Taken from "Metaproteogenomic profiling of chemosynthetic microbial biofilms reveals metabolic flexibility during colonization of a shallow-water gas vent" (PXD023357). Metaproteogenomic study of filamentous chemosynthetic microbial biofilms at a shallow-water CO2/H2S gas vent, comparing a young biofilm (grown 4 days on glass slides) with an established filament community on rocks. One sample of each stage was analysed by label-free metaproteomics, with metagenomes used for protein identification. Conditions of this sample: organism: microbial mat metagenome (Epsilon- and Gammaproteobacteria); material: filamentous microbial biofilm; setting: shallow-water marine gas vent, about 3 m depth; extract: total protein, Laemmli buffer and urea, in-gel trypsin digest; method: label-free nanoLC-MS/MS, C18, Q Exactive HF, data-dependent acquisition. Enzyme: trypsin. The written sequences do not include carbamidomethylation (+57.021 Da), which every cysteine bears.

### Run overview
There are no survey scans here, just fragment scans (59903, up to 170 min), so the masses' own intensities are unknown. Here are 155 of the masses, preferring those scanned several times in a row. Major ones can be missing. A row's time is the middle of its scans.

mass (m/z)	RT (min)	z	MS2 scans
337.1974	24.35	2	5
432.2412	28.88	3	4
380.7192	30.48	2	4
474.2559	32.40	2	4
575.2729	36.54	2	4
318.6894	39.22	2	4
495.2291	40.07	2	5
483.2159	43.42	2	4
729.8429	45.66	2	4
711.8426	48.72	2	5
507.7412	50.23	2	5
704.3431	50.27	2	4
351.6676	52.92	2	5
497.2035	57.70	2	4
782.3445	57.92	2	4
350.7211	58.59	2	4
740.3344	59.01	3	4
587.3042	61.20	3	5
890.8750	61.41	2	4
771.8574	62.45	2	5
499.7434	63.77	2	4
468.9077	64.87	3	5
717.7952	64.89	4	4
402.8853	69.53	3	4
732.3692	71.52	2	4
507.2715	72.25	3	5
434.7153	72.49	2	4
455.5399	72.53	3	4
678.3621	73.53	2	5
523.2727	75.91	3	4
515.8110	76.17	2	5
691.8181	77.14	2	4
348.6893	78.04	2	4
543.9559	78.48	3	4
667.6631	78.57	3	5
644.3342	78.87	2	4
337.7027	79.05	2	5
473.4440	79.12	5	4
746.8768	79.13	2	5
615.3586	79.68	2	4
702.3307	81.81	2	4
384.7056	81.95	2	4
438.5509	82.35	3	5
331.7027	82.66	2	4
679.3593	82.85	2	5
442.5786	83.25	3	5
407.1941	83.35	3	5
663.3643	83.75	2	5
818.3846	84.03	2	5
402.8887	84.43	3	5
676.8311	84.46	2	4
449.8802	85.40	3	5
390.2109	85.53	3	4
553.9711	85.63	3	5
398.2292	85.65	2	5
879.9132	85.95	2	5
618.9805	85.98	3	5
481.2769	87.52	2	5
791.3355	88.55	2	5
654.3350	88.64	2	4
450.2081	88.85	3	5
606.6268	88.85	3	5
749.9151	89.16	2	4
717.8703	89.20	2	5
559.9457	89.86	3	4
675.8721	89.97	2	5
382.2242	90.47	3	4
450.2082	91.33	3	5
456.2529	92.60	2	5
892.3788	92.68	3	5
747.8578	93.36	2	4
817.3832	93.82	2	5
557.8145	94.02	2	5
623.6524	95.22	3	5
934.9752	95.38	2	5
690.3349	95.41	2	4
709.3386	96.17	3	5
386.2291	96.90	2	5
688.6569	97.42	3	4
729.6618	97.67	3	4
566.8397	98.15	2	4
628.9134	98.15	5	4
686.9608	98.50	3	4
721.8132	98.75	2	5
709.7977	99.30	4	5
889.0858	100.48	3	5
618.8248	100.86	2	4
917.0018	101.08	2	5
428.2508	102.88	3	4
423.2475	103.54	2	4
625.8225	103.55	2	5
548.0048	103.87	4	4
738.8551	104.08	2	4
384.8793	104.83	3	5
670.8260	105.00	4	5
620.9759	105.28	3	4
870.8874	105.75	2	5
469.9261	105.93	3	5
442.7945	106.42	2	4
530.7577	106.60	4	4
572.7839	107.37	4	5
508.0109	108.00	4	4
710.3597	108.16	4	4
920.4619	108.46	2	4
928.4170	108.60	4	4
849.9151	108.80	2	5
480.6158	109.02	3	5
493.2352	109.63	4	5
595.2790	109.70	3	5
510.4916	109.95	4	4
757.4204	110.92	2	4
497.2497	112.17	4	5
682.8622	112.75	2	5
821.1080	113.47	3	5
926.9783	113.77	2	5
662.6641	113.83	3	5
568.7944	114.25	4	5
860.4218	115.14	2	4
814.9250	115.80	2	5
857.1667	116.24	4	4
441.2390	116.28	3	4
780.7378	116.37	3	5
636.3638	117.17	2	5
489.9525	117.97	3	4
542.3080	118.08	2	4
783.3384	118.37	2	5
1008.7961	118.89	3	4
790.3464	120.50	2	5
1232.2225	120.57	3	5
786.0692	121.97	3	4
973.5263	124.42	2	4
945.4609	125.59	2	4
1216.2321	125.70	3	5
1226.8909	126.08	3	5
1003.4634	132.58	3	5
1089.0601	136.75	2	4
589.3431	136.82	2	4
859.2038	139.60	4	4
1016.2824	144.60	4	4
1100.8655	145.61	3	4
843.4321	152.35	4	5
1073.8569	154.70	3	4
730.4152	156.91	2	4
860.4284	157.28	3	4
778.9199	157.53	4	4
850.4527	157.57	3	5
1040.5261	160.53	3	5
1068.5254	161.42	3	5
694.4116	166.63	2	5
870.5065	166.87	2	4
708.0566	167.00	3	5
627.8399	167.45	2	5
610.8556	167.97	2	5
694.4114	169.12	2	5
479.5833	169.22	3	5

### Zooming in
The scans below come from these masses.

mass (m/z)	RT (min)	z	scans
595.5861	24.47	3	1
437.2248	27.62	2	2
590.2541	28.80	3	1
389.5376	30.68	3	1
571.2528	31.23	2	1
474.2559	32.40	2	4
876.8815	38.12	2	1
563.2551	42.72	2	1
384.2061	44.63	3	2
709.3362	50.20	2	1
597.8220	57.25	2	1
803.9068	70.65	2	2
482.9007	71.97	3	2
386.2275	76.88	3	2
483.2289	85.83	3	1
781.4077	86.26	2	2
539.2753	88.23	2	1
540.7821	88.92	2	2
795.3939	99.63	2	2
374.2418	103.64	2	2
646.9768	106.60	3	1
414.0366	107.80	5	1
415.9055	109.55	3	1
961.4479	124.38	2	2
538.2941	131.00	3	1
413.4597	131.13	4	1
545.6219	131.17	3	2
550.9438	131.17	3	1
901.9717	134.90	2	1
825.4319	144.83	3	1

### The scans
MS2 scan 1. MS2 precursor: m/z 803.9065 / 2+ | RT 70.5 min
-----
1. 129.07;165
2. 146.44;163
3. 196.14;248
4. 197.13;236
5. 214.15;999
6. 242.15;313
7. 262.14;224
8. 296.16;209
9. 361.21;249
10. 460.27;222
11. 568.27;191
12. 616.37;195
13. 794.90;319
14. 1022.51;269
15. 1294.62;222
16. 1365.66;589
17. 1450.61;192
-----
Candidates:
1. QIASNAGYDAGVVVDK [0.90]
Matched peaks:
int. AG: 129.07
a2: 214.15
b2: 242.15
y2: 262.14
b3-NH3: 296.16
y3: 361.21
y4: 460.27
b6-NH3: 568.27
y6: 616.37
p-H2O²⁺: 794.90
y10: 1022.51
y13: 1294.62
y14: 1365.66

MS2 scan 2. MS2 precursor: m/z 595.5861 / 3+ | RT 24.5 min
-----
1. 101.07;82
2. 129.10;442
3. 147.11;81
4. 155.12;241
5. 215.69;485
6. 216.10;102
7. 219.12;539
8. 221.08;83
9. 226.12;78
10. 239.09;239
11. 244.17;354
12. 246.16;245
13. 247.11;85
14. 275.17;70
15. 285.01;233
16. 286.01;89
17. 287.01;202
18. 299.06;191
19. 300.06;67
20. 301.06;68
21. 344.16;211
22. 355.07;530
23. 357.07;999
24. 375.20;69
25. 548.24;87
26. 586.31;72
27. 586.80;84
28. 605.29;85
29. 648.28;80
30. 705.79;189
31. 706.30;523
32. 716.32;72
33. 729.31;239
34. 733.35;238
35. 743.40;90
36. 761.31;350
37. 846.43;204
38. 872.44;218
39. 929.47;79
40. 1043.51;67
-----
Candidates:
1. M(+15.99)VQDAEM(+15.99)NKSEDEAR [0.90]
Matched peaks:
immonium Q: 101.07
a2: 219.12
y2: 246.16
b2: 247.11
y3: 375.20
y9²⁺: 548.24
b11²⁺: 648.28
b12²⁺: 705.79
y6: 706.30
y13-NH3²⁺: 761.31

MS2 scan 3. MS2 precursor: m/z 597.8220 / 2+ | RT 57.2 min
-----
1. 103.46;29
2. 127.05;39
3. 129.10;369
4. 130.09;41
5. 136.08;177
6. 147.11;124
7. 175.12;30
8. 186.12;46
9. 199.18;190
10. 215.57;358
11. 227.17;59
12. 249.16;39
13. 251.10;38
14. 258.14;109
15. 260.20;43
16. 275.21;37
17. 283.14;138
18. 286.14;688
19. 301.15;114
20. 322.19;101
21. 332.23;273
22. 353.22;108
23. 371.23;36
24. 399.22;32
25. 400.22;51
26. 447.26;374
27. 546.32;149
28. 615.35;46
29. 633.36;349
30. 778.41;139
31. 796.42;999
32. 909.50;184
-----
Candidates:
1. GDLIYSVN(+0.98)GKK [0.99]
Matched peaks:
y1-H2O: 129.10
y1-NH3: 130.09
immonium Y: 136.08
y1: 147.11
int. GK: 186.12
int. LI-CO: 199.18
int. LI: 227.17
int. YS: 251.10
a3: 258.14
y2: 275.21
b3: 286.14
int. N(+0.98)GK: 301.15
y3: 332.23
a4: 371.23
b4: 399.22
int. VN(+0.98)GK: 400.22
y4: 447.26
y5: 546.32
y6-H2O: 615.35
y6: 633.36
y7-H2O: 778.41
y7: 796.42
y8: 909.50

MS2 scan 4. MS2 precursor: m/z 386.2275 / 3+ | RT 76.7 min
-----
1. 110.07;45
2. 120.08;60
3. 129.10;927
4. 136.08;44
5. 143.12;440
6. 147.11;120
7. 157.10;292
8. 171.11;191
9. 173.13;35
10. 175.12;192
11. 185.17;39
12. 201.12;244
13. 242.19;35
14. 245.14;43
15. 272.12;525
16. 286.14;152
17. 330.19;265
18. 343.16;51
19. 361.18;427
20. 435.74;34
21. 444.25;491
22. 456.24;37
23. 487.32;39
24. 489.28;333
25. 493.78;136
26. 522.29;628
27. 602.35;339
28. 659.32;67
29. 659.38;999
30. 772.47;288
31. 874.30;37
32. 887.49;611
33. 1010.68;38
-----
Candidates:
1. LGVDLGLKGER [0.99]
Matched peaks:
int. GV-CO: 129.10
a2: 143.12
int. GV: 157.10
b2: 171.11
y1: 175.12
a3: 242.19
y4²⁺: 245.14
int. GVD: 272.12
int. DLG: 286.14
y6²⁺: 330.19
y3: 361.18
y8-NH3²⁺: 435.74
y8²⁺: 444.25
y4: 489.28
y9²⁺: 493.78
y10²⁺: 522.29
y6: 659.38
y7: 772.47
y8: 887.49

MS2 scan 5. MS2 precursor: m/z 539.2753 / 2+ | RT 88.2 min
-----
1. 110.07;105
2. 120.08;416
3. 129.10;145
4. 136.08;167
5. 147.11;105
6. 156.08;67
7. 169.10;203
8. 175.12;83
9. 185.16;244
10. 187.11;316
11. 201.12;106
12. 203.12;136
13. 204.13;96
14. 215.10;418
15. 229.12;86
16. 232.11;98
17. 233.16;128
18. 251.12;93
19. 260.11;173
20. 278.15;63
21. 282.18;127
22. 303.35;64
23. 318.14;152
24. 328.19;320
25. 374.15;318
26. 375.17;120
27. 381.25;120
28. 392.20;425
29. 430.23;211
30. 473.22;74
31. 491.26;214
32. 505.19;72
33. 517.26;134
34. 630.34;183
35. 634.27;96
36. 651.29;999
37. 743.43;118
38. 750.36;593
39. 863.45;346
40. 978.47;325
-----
Candidates:
1. VDLVCVNMK [0.99]
Matched peaks:
y1-H2O: 129.10
y1: 147.11
a2: 187.11
int. DL-CO: 201.12
b2: 215.10
int. DL: 229.12
int. VC-CO: 232.11
int. VC: 260.11
y2: 278.15
b3: 328.19
int. CVN: 374.15
y3-NH3: 375.17
y3: 392.20
int. VCVN: 473.22
y4: 491.26
int. CVNM: 505.19
y5-NH3: 634.27
y5: 651.29
y6: 750.36
y7: 863.45
y8: 978.47

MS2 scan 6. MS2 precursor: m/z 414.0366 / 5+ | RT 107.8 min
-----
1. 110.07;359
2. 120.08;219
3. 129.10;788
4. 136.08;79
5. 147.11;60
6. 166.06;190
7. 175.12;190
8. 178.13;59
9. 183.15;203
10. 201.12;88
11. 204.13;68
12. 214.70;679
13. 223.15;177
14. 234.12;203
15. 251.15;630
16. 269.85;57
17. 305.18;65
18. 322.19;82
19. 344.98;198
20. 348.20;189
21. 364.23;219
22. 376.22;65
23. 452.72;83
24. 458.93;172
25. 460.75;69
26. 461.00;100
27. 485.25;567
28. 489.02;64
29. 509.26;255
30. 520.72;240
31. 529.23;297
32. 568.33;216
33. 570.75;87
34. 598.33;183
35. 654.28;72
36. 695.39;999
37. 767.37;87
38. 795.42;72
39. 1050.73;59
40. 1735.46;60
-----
Candidates:
1. LLHITDTHAQLKPIYFR [0.90]
2. LHLITDTHAQLKPIYFR [0.10]
Two adjacent residues could be the other way round.
Matched peaks (first sequence):
immonium H: 110.07
immonium F: 120.08
immonium Y: 136.08
y1: 175.12
y2: 322.19
y5²⁺: 348.20
b3: 364.23
y3: 485.25
y9²⁺: 568.33
y4: 598.33
y5: 695.39
y13²⁺: 795.42

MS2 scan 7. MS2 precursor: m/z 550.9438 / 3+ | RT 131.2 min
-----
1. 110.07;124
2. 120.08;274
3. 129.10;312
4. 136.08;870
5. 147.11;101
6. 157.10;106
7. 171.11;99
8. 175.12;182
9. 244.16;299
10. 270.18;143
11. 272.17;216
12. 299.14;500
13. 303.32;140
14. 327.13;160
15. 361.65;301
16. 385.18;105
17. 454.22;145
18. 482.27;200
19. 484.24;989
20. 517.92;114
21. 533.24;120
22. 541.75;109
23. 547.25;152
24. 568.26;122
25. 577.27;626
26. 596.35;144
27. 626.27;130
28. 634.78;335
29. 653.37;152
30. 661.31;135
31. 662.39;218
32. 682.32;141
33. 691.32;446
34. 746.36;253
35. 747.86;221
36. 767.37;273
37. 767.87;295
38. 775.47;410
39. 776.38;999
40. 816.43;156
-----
Candidates:
1. VGILDADIYGPNIPR plus a calcium ion in place of two protons (+37.947 Da), site not determined [0.65]
2. VGLLDADIYGPNIPR with a calcium ion in place of two protons (+37.947 Da); the site is not settled [0.20]
The sequence fits with Ile and with Leu.
Matched peaks (first sequence):
a2: 129.10
immonium Y: 136.08
b2: 157.10
int. GI: 171.11
y1: 175.12
b3: 270.18
y2: 272.17
y4-NH3: 482.27
y14³⁺: 517.92
y9-NH3²⁺: 533.24
y9²⁺: 541.75
y10-H2O²⁺: 568.26
y10²⁺: 577.27
y5: 596.35
y11-NH3²⁺: 626.27
y11²⁺: 634.78
y6: 653.37
y12-H2O²⁺: 682.32
y12²⁺: 691.32
y13²⁺: 747.86
y14-H2O²⁺: 767.37
y14-H2O²⁺ 13C: 767.87
y14²⁺: 776.38
y7: 816.43

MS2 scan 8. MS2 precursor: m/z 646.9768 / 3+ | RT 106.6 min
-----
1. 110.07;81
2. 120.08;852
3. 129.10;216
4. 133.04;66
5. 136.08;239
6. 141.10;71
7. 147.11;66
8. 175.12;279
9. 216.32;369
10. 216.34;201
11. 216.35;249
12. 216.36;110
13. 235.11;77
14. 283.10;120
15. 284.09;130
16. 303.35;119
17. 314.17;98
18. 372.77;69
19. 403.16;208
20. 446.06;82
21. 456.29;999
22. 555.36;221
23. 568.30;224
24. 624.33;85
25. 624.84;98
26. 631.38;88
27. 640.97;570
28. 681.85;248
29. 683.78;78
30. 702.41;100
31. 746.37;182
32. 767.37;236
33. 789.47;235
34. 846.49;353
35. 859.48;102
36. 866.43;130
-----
Candidates:
1. QGDFEDLCQGPHVPALR [0.99]
Matched peaks:
immonium H: 110.07
immonium F: 120.08
immonium C(cam): 133.04
y1: 175.12
b3-H2O: 283.10
b3-NH3: 284.09
y4: 456.29
y5: 555.36
y11²⁺: 624.33
y11²⁺ 13C: 624.84
p-H2O³⁺: 640.97
y12²⁺: 681.85
b12-H2O²⁺: 683.78
y13²⁺: 746.37
y7: 789.47
y8: 846.49

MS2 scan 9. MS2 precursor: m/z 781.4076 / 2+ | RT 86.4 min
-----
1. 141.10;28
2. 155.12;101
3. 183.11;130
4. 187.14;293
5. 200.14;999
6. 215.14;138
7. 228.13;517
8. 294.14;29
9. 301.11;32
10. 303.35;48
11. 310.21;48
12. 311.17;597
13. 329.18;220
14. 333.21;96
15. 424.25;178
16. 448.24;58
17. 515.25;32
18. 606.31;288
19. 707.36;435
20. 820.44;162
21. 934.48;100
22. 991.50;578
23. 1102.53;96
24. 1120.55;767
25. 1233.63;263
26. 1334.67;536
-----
Candidates:
1. NITIEGNISGTDSIK [0.99]
Matched peaks:
int. IT-CO: 187.14
a2: 200.14
int. IT: 215.14
b2: 228.13
int. EGN: 301.11
b3-H2O: 311.17
b3: 329.18
b4-H2O: 424.25
y7: 707.36
y8: 820.44
y9: 934.48
y10: 991.50
y11-H2O: 1102.53
y11: 1120.55
y12: 1233.63
y13: 1334.67

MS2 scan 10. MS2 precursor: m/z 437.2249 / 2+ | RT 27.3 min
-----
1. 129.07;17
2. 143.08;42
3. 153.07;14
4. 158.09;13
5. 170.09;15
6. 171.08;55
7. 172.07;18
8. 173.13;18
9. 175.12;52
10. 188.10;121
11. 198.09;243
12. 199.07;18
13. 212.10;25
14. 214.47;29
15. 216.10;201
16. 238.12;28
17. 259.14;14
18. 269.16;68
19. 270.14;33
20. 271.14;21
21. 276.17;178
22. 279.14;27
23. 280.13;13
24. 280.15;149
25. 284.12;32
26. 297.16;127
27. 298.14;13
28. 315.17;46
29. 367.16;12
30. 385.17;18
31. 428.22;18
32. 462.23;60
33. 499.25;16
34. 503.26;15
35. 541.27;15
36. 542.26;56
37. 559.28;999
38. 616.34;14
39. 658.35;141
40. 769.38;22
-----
Candidates:
1. NTVPGETR [0.99]
Matched peaks:
y1-NH3: 158.09
y1: 175.12
a2: 188.10
b2-H2O: 198.09
b2-NH3: 199.07
b2: 216.10
y2-NH3: 259.14
y5-H2O²⁺: 271.14
y2: 276.17
y5²⁺: 280.15
int. PGE: 284.12
b3-H2O: 297.16
b3-NH3: 298.14
b3: 315.17
int. PGET: 385.17
p-H2O²⁺: 428.22
y4: 462.23
y5-H2O: 541.27
y5-NH3: 542.26
y5: 559.28
y6: 658.35

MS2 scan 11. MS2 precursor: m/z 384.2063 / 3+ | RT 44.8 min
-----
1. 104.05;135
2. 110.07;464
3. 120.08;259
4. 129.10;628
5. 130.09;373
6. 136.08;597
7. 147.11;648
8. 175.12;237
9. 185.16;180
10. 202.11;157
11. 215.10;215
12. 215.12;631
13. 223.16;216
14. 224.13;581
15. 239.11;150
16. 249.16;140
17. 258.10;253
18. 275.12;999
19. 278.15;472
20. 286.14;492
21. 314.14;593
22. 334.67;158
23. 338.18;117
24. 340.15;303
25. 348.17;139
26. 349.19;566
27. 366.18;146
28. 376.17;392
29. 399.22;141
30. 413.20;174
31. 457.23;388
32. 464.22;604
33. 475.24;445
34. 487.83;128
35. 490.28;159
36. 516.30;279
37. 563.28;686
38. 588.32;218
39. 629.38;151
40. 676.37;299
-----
Candidates:
1. HHTVIVS(+27.99)AMK [0.90]
Matched peaks:
immonium M: 104.05
immonium H: 110.07
y1-H2O: 129.10
y1-NH3: 130.09
y1: 147.11
int. VS(+27.99): 215.10
int. HT: 239.11
b2: 275.12
y2: 278.15
int. VS(+27.99)A: 286.14
int. HTV: 338.18
y3: 349.19
b3: 376.17
int. IVS(+27.99)A: 399.22
b4-H2O: 457.23
y4: 464.22
b4: 475.24
y5: 563.28
b5: 588.32
y6: 676.37

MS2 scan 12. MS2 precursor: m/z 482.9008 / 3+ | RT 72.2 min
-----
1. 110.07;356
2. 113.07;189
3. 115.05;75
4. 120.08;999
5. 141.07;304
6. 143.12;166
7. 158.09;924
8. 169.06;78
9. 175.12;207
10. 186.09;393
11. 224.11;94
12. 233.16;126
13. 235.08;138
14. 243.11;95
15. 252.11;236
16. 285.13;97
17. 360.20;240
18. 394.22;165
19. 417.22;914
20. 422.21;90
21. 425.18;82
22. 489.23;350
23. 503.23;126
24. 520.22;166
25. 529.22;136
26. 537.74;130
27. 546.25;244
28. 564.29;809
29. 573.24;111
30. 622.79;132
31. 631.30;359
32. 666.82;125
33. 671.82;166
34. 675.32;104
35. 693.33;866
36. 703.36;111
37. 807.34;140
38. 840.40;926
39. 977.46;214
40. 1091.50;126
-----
Candidates:
1. NAGINHFEFGGGAR [0.99]
Matched peaks:
immonium H: 110.07
int. GG: 115.05
immonium F: 120.08
a2: 158.09
b2-NH3: 169.06
y1: 175.12
b2: 186.09
int. NH-CO: 224.11
b3: 243.11
int. NH: 252.11
int. HF: 285.13
y4: 360.20
y5: 417.22
int. GINH: 422.21
y9²⁺: 489.23
y10-NH3²⁺: 537.74
y10²⁺: 546.25
y6: 564.29
y12-NH3²⁺: 622.79
y12²⁺: 631.30
y13²⁺: 666.82
y7-H2O: 675.32
y7: 693.33
y8: 840.40
y9: 977.46
y10: 1091.50

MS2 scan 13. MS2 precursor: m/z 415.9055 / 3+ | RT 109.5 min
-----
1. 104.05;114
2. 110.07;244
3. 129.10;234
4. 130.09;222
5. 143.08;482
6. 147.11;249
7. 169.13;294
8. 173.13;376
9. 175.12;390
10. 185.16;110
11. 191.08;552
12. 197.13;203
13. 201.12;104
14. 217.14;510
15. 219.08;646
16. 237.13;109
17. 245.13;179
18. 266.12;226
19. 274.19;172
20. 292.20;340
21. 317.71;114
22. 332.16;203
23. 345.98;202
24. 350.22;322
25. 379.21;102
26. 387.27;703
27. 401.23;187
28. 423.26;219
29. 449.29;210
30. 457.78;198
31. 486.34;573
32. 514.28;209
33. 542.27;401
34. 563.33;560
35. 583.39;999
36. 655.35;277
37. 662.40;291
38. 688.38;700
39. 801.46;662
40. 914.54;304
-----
Candidates:
1. LSMILGHAYLK [0.50]
2. ISMILGHAYLK [0.50]
The sequence fits with Ile and with Leu.
Matched peaks (first sequence):
immonium M: 104.05
immonium H: 110.07
y1-H2O: 129.10
y1-NH3: 130.09
y1: 147.11
a2: 173.13
b2: 201.12
int. GHA: 266.12
b3: 332.16
int. LGHA: 379.21
y7²⁺: 401.23
y3: 423.26
y8²⁺: 457.78
y6: 688.38
y7: 801.46
y8: 914.54

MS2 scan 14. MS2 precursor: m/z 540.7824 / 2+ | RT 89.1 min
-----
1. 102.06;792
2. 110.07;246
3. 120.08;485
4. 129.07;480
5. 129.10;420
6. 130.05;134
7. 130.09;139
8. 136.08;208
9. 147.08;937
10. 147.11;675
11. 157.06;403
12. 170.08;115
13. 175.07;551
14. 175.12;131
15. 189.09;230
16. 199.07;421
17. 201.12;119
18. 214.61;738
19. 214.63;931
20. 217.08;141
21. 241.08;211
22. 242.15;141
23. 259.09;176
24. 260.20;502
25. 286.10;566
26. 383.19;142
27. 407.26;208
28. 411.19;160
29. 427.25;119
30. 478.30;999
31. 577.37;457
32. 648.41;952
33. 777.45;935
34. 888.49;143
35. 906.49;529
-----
Candidates:
1. SSEEAVAFLK [0.99]
Matched peaks:
immonium E: 102.06
immonium F: 120.08
y1-H2O: 129.10
y1-NH3: 130.09
a2: 147.08
y1: 147.11
b2-H2O: 157.06
b2: 175.07
int. SE-CO: 189.09
int. SE-H2O: 199.07
int. SE: 217.08
int. EE-H2O: 241.08
int. AVA: 242.15
int. EE: 259.09
y2: 260.20
b3-H2O: 286.10
y3: 407.26
y4: 478.30
y5: 577.37
y6: 648.41
y7: 777.45
y8-H2O: 888.49
y8: 906.49

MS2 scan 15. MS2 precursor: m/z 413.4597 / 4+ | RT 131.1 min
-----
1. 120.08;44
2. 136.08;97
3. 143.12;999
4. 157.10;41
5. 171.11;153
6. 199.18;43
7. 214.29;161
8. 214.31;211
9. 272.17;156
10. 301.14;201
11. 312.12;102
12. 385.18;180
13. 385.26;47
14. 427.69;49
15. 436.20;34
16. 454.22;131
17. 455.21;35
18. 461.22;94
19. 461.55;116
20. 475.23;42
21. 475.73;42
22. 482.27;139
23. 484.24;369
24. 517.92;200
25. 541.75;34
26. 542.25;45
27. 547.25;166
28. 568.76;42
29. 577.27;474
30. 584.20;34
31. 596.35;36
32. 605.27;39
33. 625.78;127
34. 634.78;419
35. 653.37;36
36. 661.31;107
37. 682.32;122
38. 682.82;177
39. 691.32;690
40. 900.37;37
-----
Candidates: unassigned

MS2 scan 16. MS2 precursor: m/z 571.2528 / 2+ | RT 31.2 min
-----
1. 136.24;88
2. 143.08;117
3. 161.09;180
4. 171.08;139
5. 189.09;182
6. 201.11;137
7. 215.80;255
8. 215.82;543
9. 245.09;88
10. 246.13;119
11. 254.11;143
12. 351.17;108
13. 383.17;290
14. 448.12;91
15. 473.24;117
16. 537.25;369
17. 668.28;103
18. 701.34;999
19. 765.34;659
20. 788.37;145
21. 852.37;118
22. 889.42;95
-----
Candidates:
1. TSTSPMGGTM(+15.99)R [0.95]
Matched peaks:
a2: 161.09
b2-H2O: 171.08
b2: 189.09
y7-CH4SO²⁺: 351.17
y7²⁺: 383.17
y5-CH4SO: 473.24
y5: 537.25
y6: 668.28
y7-CH4SO: 701.34
y7: 765.34
y8-CH4SO: 788.37
y8: 852.37
y9-CH4SO: 889.42

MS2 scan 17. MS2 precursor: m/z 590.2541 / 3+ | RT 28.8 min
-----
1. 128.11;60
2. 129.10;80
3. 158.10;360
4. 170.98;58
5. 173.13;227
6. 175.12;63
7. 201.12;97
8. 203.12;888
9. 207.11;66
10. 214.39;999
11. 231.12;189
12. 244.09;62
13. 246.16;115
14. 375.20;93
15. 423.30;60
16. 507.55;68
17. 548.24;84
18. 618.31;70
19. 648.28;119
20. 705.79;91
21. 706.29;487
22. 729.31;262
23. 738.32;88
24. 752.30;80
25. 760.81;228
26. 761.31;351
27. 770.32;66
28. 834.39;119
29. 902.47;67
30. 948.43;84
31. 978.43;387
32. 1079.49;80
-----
Against scan 2, the neutral mass is about 16.00 Da lighter. Shared peaks include scan 2's y2, y3, y6 and y9²⁺. Shifted by that mass: scan 2's b2 to 231.12.
Candidates:
1. MVQDAEM(+15.99)NKSEDEAR [0.99]
Matched peaks:
y1: 175.12
a2: 203.12
b2: 231.12
int. QD: 244.09
y2: 246.16
y3: 375.20
y9²⁺: 548.24
y11²⁺: 648.28
y12²⁺: 705.79
y6: 706.29
y13-H2O²⁺: 760.81
y13-NH3²⁺: 761.31
y7: 834.39
y8: 948.43

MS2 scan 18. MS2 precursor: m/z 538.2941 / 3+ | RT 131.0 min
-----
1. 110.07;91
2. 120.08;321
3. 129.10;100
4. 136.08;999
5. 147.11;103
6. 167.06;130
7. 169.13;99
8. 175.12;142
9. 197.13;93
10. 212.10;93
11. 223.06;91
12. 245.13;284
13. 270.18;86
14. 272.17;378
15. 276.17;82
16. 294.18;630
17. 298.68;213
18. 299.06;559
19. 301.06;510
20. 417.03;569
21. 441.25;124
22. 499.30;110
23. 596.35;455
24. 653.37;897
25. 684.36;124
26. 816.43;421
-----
Candidates:
1. VGILDADIYGPNIPR [0.55]
2. VGLLDADIYGPNIPR [0.45]
The sequence fits with Ile and with Leu.
Matched peaks (first sequence):
a2: 129.10
immonium Y: 136.08
y1: 175.12
int. PN: 212.10
b3: 270.18
y2: 272.17
y5²⁺: 298.68
y4: 499.30
y5: 596.35
y6: 653.37
b7: 684.36
y7: 816.43

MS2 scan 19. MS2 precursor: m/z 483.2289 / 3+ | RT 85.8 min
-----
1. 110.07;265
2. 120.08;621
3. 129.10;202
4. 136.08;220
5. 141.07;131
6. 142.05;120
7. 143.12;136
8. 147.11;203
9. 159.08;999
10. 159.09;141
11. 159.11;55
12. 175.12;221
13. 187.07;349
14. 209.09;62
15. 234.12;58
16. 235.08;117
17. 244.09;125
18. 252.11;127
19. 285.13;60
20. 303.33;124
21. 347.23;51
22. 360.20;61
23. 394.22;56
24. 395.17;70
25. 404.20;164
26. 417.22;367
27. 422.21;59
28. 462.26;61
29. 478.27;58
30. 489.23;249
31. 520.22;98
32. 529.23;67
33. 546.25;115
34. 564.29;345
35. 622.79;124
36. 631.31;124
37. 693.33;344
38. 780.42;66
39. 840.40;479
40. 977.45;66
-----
Against scan 12, the neutral mass is about 0.98 Da heavier. Recurring here: scan 12's y5, y6, y7, y8, y9, y9²⁺, y10²⁺ and y12²⁺. Shifted by that mass: scan 12's b2 to 187.07, b3 to 244.09.
Candidates:
1. N(+0.98)AGINHFEFGGGAR [0.98]
Matched peaks:
immonium H: 110.07
immonium F: 120.08
a2: 159.08
y1: 175.12
b2: 187.07
b3: 244.09
int. NH: 252.11
int. HF: 285.13
y4: 360.20
y5: 417.22
int. GINH: 422.21
y9²⁺: 489.23
y10²⁺: 546.25
y6: 564.29
y12-NH3²⁺: 622.79
y12²⁺: 631.31
y7: 693.33
y8: 840.40
y9: 977.45

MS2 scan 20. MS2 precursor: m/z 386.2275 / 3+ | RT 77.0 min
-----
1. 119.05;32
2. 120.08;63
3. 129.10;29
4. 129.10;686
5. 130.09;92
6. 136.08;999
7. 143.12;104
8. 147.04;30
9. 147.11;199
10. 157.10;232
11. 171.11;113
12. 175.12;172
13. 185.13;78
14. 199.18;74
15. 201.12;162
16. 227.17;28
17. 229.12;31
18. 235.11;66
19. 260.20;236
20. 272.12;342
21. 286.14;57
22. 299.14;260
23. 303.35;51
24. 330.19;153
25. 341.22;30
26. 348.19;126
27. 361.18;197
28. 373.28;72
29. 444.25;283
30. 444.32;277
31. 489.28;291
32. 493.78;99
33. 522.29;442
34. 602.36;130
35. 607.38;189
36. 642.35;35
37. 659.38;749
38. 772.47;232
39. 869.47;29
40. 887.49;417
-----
Same precursor as scan 4 and at about the same time. The peaks in common include scan 4's y4, y6, y6²⁺, y7, y8, y8²⁺, y9²⁺ and y10²⁺.
Candidates:
1. LGVDLGLKGER [0.99]
Matched peaks:
int. GV-CO: 129.10
a2: 143.12
int. GV: 157.10
b2: 171.11
y1: 175.12
int. DL-CO: 201.12
int. DL: 229.12
int. GVD: 272.12
int. DLG: 286.14
y6²⁺: 330.19
y3: 361.18
y8²⁺: 444.25
y4: 489.28
y9²⁺: 493.78
y10²⁺: 522.29
y5: 602.36
y6-NH3: 642.35
y6: 659.38
y7: 772.47
y8: 887.49

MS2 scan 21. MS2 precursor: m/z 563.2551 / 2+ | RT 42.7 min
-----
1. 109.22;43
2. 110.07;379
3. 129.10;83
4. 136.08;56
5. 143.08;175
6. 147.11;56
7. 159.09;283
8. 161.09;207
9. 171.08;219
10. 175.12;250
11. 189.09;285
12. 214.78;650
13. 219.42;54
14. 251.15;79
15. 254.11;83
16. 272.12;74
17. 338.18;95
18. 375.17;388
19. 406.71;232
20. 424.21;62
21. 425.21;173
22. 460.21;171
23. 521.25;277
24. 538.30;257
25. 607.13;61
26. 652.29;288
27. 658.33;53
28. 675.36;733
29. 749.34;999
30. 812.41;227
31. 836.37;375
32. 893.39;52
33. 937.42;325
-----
Against scan 16, the neutral mass is about 16.00 Da lighter. Recurring here: scan 16's b2. Moved by the same mass, divided by the ion's charge: that scan's y5 to 521.25, y6 to 652.29, y7 to 749.34, y7²⁺ to 375.17, y8 to 836.37.
Candidates:
1. TSTSPMGGTMR [0.99]
Matched peaks:
a2: 161.09
b2-H2O: 171.08
y1: 175.12
b2: 189.09
b3-H2O: 272.12
y7²⁺: 375.17
y9-H2O²⁺: 460.21
y5: 521.25
y6: 652.29
y7: 749.34
y8: 836.37
y9: 937.42
Probable co-eluting peptide: GAWHHISYR (2+, m/z 563.78): y2 338.18, y3 425.21, y4 538.30, y5 675.36, y6 812.41

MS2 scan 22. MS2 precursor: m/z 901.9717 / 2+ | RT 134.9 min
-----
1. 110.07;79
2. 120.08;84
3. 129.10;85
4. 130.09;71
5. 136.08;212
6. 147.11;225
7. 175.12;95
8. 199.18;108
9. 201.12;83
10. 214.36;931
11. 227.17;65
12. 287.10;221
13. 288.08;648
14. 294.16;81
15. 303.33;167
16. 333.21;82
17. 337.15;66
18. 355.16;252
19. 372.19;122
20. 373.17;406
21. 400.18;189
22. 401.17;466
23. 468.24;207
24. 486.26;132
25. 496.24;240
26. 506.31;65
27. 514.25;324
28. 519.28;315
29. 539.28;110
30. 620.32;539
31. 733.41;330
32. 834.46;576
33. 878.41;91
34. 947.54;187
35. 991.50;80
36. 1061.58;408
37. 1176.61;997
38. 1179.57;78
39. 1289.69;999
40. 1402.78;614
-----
Candidates:
1. GDDILIDNLTITGESVK [0.99]
Matched peaks:
y1-H2O: 129.10
y1-NH3: 130.09
y1: 147.11
int. IL-CO: 199.18
int. IL: 227.17
b3: 288.08
y3: 333.21
a4: 373.17
b4: 401.17
a5: 486.26
b5-H2O: 496.24
b5: 514.25
y5: 519.28
y6: 620.32
y7: 733.41
y8: 834.46
y9: 947.54
y10: 1061.58
y11: 1176.61
y12: 1289.69
y13: 1402.78

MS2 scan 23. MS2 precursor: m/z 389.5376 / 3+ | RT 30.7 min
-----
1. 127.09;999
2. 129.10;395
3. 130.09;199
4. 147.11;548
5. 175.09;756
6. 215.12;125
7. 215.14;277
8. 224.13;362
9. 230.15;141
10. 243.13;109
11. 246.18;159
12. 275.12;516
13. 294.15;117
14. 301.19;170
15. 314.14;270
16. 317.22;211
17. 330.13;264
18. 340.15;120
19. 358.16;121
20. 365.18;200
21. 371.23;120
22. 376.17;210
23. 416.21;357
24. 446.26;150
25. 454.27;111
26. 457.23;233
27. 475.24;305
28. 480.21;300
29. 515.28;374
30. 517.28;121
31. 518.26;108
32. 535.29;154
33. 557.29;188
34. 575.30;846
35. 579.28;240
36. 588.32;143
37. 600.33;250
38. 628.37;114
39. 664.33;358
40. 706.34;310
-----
Against scan 11, the neutral mass is about 15.99 Da heavier. The peaks in common include that scan's b2, b3, b4, b5 and y1. Shifted by that mass: scan 11's y2 to 294.15, y3 to 365.18, y4 to 480.21, y5 to 579.28.
Candidates:
1. HHTVIVS(+27.99)AM(+15.99)K [0.90]
Matched peaks:
y1-H2O: 129.10
y1-NH3: 130.09
y1: 147.11
y2-CH4SO: 230.15
b2: 275.12
y2: 294.15
y3-CH4SO: 301.19
b3-H2O: 358.16
y3: 365.18
b3: 376.17
y4-CH4SO: 416.21
b4-H2O: 457.23
b4: 475.24
y4: 480.21
y5-CH4SO: 515.28
y5: 579.28
b5: 588.32
y6-CH4SO: 628.37

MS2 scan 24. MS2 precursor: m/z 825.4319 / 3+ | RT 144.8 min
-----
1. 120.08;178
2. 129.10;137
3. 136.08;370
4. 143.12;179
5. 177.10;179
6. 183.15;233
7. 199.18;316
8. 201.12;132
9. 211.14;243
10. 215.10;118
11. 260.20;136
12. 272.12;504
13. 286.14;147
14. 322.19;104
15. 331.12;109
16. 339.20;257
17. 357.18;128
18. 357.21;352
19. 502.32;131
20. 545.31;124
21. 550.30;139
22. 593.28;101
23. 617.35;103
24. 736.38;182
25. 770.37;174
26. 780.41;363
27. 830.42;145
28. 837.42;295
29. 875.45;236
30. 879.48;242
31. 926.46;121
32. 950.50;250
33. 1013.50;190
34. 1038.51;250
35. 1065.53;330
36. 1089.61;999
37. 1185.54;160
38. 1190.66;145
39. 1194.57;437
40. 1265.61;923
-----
Candidates:
1. LLDKEFEYM(+15.99)VTPLVYDLELK [0.99]
Matched peaks:
immonium F: 120.08
y1-H2O: 129.10
immonium Y: 136.08
a2: 199.18
y2: 260.20
int. LDK: 357.21
y4: 502.32
y9²⁺: 545.31
b9²⁺: 593.28
y5: 617.35
y6: 780.41
b7: 875.45
y7: 879.48
b8: 1038.51
y9: 1089.61
b9: 1185.54
y10: 1190.66

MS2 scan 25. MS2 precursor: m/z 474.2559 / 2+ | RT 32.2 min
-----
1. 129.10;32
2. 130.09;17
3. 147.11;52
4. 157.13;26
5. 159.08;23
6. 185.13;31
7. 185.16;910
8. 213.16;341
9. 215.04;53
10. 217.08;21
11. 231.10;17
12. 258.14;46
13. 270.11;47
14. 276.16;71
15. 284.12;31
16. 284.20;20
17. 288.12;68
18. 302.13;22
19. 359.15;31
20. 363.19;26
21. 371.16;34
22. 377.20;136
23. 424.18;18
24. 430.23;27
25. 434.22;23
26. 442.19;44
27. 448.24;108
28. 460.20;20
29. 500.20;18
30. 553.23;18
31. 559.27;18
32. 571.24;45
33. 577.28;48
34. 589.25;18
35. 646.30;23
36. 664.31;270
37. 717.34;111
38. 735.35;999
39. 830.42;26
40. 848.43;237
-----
Candidates:
1. VLASE(+14.02)ASEK [0.45]
2. VLASEASE(+14.02)K [0.05]
Localization is not certain.
Matched peaks (first sequence):
y1-H2O: 129.10
y1-NH3: 130.09
y1: 147.11
int. LA-CO: 157.13
int. AS: 159.08
int. LA: 185.13
a2: 185.16
b2: 213.16
int. SE: 217.08
int. SE(+14.02): 231.10
y2-H2O: 258.14
int. ASE-H2O: 270.11
y2: 276.16
int. ASE(+14.02)-H2O: 284.12
b3: 284.20
int. ASE: 288.12
int. ASE(+14.02): 302.13
y3: 363.19
y4: 434.22
y5-H2O: 559.27
y5: 577.28
y6-H2O: 646.30
y6: 664.31
y7-H2O: 717.34
y7: 735.35
y8-H2O: 830.42
y8: 848.43

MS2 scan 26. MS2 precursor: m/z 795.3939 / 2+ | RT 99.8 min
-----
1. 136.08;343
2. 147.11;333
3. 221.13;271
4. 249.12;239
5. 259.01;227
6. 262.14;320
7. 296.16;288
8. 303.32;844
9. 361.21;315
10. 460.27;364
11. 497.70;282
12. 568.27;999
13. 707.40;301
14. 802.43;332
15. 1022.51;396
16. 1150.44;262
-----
Compared with scan 1, the neutral mass is about 17.03 Da lighter. Recurring here: that scan's y2, y3, y4 and y10.
Candidates:
1. (-17.03)-QIASNAGYDAGVVVDK [0.90]
Matched peaks:
immonium Y: 136.08
y1: 147.11
y2: 262.14
b3: 296.16
y3: 361.21
y4: 460.27
b6: 568.27
y8: 802.43
y10: 1022.51

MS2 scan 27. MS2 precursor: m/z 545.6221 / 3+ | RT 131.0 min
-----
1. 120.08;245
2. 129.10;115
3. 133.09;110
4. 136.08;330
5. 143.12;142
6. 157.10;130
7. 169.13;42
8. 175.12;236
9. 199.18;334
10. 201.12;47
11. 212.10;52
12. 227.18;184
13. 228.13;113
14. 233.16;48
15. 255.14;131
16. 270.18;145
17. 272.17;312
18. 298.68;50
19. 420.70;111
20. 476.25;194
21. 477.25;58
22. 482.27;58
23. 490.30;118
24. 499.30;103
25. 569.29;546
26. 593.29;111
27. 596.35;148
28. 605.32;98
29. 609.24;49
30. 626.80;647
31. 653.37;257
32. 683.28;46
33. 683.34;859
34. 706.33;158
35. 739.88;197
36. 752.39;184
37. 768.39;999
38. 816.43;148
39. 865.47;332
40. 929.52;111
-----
Candidates:
1. VGILDADIYGPNIPR and a sodium ion in place of a proton (+21.982 Da), position not fixed by the fragments [0.65]
2. VGLLDADIYGPNIPR and a sodium ion in place of a proton (+21.982 Da), position not fixed by the fragments [0.20]
The sequence fits with Ile and with Leu.
Matched peaks (first sequence):
a2: 129.10
immonium Y: 136.08
b2: 157.10
y1: 175.12
int. IL-CO: 199.18
int. PN: 212.10
int. IL: 227.18
int. NI: 228.13
y2-NH3: 255.14
b3: 270.18
y2: 272.17
y5²⁺: 298.68
y4-NH3: 482.27
y4: 499.30
y10²⁺: 569.29
y5: 596.35
y11²⁺: 626.80
y6: 653.37
y12²⁺: 683.34
b7: 706.33
y13²⁺: 739.88
y14²⁺: 768.39
y7: 816.43
y8: 929.52

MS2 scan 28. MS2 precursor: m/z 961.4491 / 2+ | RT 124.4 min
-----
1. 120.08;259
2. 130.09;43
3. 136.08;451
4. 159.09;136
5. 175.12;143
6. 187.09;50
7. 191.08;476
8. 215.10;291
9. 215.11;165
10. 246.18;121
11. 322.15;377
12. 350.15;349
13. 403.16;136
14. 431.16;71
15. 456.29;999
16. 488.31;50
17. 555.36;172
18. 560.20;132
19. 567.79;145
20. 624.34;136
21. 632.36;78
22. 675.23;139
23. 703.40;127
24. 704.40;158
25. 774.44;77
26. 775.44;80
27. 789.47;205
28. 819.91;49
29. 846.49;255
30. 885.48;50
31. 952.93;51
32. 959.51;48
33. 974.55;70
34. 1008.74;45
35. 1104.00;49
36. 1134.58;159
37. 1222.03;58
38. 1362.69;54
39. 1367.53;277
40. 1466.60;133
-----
Against scan 8, this peptide measures about 17.02 Da lighter. Shared peaks include that scan's y1, y4, y5, y7, y8 and y11²⁺.
Candidates:
1. (-17.03)-QGDFEDLCQGPHVPALR [0.99]
Matched peaks:
immonium F: 120.08
y1: 175.12
a4: 403.16
b4: 431.16
y4: 456.29
y5: 555.36
b5: 560.20
y10²⁺: 567.79
y11²⁺: 624.34
b6: 675.23
y7: 789.47
y14²⁺: 819.91
y8: 846.49
p-NH3²⁺: 952.93
y9: 974.55
y10: 1134.58
y12: 1362.69
b12: 1367.53
b13: 1466.60

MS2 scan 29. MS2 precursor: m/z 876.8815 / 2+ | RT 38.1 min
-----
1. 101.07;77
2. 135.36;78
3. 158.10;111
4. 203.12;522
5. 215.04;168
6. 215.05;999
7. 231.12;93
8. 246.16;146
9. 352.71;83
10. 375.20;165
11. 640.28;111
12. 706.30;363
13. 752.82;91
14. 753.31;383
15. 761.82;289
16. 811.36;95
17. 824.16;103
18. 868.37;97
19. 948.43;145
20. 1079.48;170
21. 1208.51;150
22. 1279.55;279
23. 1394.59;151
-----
Against scan 17, this peptide measures about 15.99 Da lighter. Recurring here: that scan's b2, y2, y3, y6 and y8. Shifted by that mass, divided by the ion's charge: scan 17's y11²⁺ to 640.28.
Candidates:
1. MVQDAEMNKSEDEAR [0.99]
Matched peaks:
immonium Q: 101.07
a2: 203.12
b2: 231.12
y2: 246.16
y3: 375.20
y11²⁺: 640.28
y6: 706.30
y13-H2O²⁺: 752.82
y13-NH3²⁺: 753.31
y13²⁺: 761.82
y14²⁺: 811.36
p-NH3²⁺: 868.37
y8: 948.43
y9: 1079.48
y10: 1208.51
y11: 1279.55
y12: 1394.59

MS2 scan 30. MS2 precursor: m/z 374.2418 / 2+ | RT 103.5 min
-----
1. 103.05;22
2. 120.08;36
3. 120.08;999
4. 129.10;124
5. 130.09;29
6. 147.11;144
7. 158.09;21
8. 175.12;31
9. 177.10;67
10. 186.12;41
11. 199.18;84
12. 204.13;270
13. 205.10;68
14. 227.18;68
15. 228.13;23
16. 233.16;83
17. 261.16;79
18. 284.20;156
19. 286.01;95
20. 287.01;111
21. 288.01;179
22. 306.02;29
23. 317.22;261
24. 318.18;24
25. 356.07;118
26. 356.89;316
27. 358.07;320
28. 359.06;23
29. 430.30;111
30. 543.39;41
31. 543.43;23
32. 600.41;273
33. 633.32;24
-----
Candidates:
1. FGLLIGK [0.25]
2. FGILLGK [0.25]
3. FGLILGK [0.25]
4. FGIILGK [0.25]
The sequence fits with Ile and with Leu.
Matched peaks (first sequence):
immonium F: 120.08
y1-H2O: 129.10
y1-NH3: 130.09
y1: 147.11
a2: 177.10
y2-H2O: 186.12
int. LL-CO: 199.18
y2: 204.13
b2: 205.10
int. LL: 227.18
int. GLL: 284.20
y3: 317.22
b3: 318.18
y4: 430.30
y5: 543.39
y6: 600.41

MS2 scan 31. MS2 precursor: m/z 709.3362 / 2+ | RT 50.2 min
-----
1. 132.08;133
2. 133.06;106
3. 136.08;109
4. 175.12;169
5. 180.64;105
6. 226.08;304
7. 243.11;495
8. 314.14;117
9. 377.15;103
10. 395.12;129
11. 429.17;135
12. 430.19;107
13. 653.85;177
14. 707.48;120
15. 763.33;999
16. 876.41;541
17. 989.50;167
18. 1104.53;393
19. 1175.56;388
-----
Candidates:
1. NQADLLGNSNSER [0.99]
Matched peaks:
y1: 175.12
b2-NH3: 226.08
b2: 243.11
b3: 314.14
b4: 429.17
y8-NH3²⁺: 430.19
y7: 763.33
y8: 876.41
y9: 989.50
y10: 1104.53
y11: 1175.56

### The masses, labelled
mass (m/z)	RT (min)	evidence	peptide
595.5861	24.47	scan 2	M(+15.99)VQDAEM(+15.99)NKSEDEAR
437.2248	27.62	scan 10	NTVPGETR
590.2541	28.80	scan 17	MVQDAEM(+15.99)NKSEDEAR
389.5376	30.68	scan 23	HHTVIVS(+27.99)AM(+15.99)K
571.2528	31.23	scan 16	TSTSPMGGTM(+15.99)R
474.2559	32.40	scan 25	VLASE(+14.02)ASEK (only a guess)
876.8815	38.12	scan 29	MVQDAEMNKSEDEAR
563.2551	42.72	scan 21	TSTSPMGGTMR
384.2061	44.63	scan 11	HHTVIVS(+27.99)AMK
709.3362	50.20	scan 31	NQADLLGNSNSER
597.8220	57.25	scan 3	GDLIYSVN(+0.98)GKK
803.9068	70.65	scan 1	QIASNAGYDAGVVVDK
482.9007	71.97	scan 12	NAGINHFEFGGGAR
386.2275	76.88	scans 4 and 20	LGVDLGLKGER
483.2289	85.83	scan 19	N(+0.98)AGINHFEFGGGAR
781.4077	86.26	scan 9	NITIEGNISGTDSIK
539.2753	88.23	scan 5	VDLVCVNMK
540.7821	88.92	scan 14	SSEEAVAFLK
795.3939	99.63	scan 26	(-17.03)-QIASNAGYDAGVVVDK
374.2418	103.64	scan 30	FGLLIGK (I or L uncertain)
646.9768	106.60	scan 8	QGDFEDLCQGPHVPALR
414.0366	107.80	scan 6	LLHITDTHAQLKPIYFR
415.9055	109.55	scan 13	LSMILGHAYLK (I or L uncertain)
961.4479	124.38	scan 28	(-17.03)-QGDFEDLCQGPHVPALR
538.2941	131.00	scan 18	VGILDADIYGPNIPR (I or L uncertain)
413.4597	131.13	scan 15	unknown
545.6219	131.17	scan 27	VGILDADIYGPNIPR, carrying a sodium ion in place of a proton (+21.982 Da) at an undetermined site (I or L uncertain)
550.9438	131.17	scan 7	VGILDADIYGPNIPR plus a calcium ion in place of two protons (+37.947 Da), site not determined (I or L uncertain)
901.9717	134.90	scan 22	GDDILIDNLTITGESVK
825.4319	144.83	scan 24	LLDKEFEYM(+15.99)VTPLVYDLELK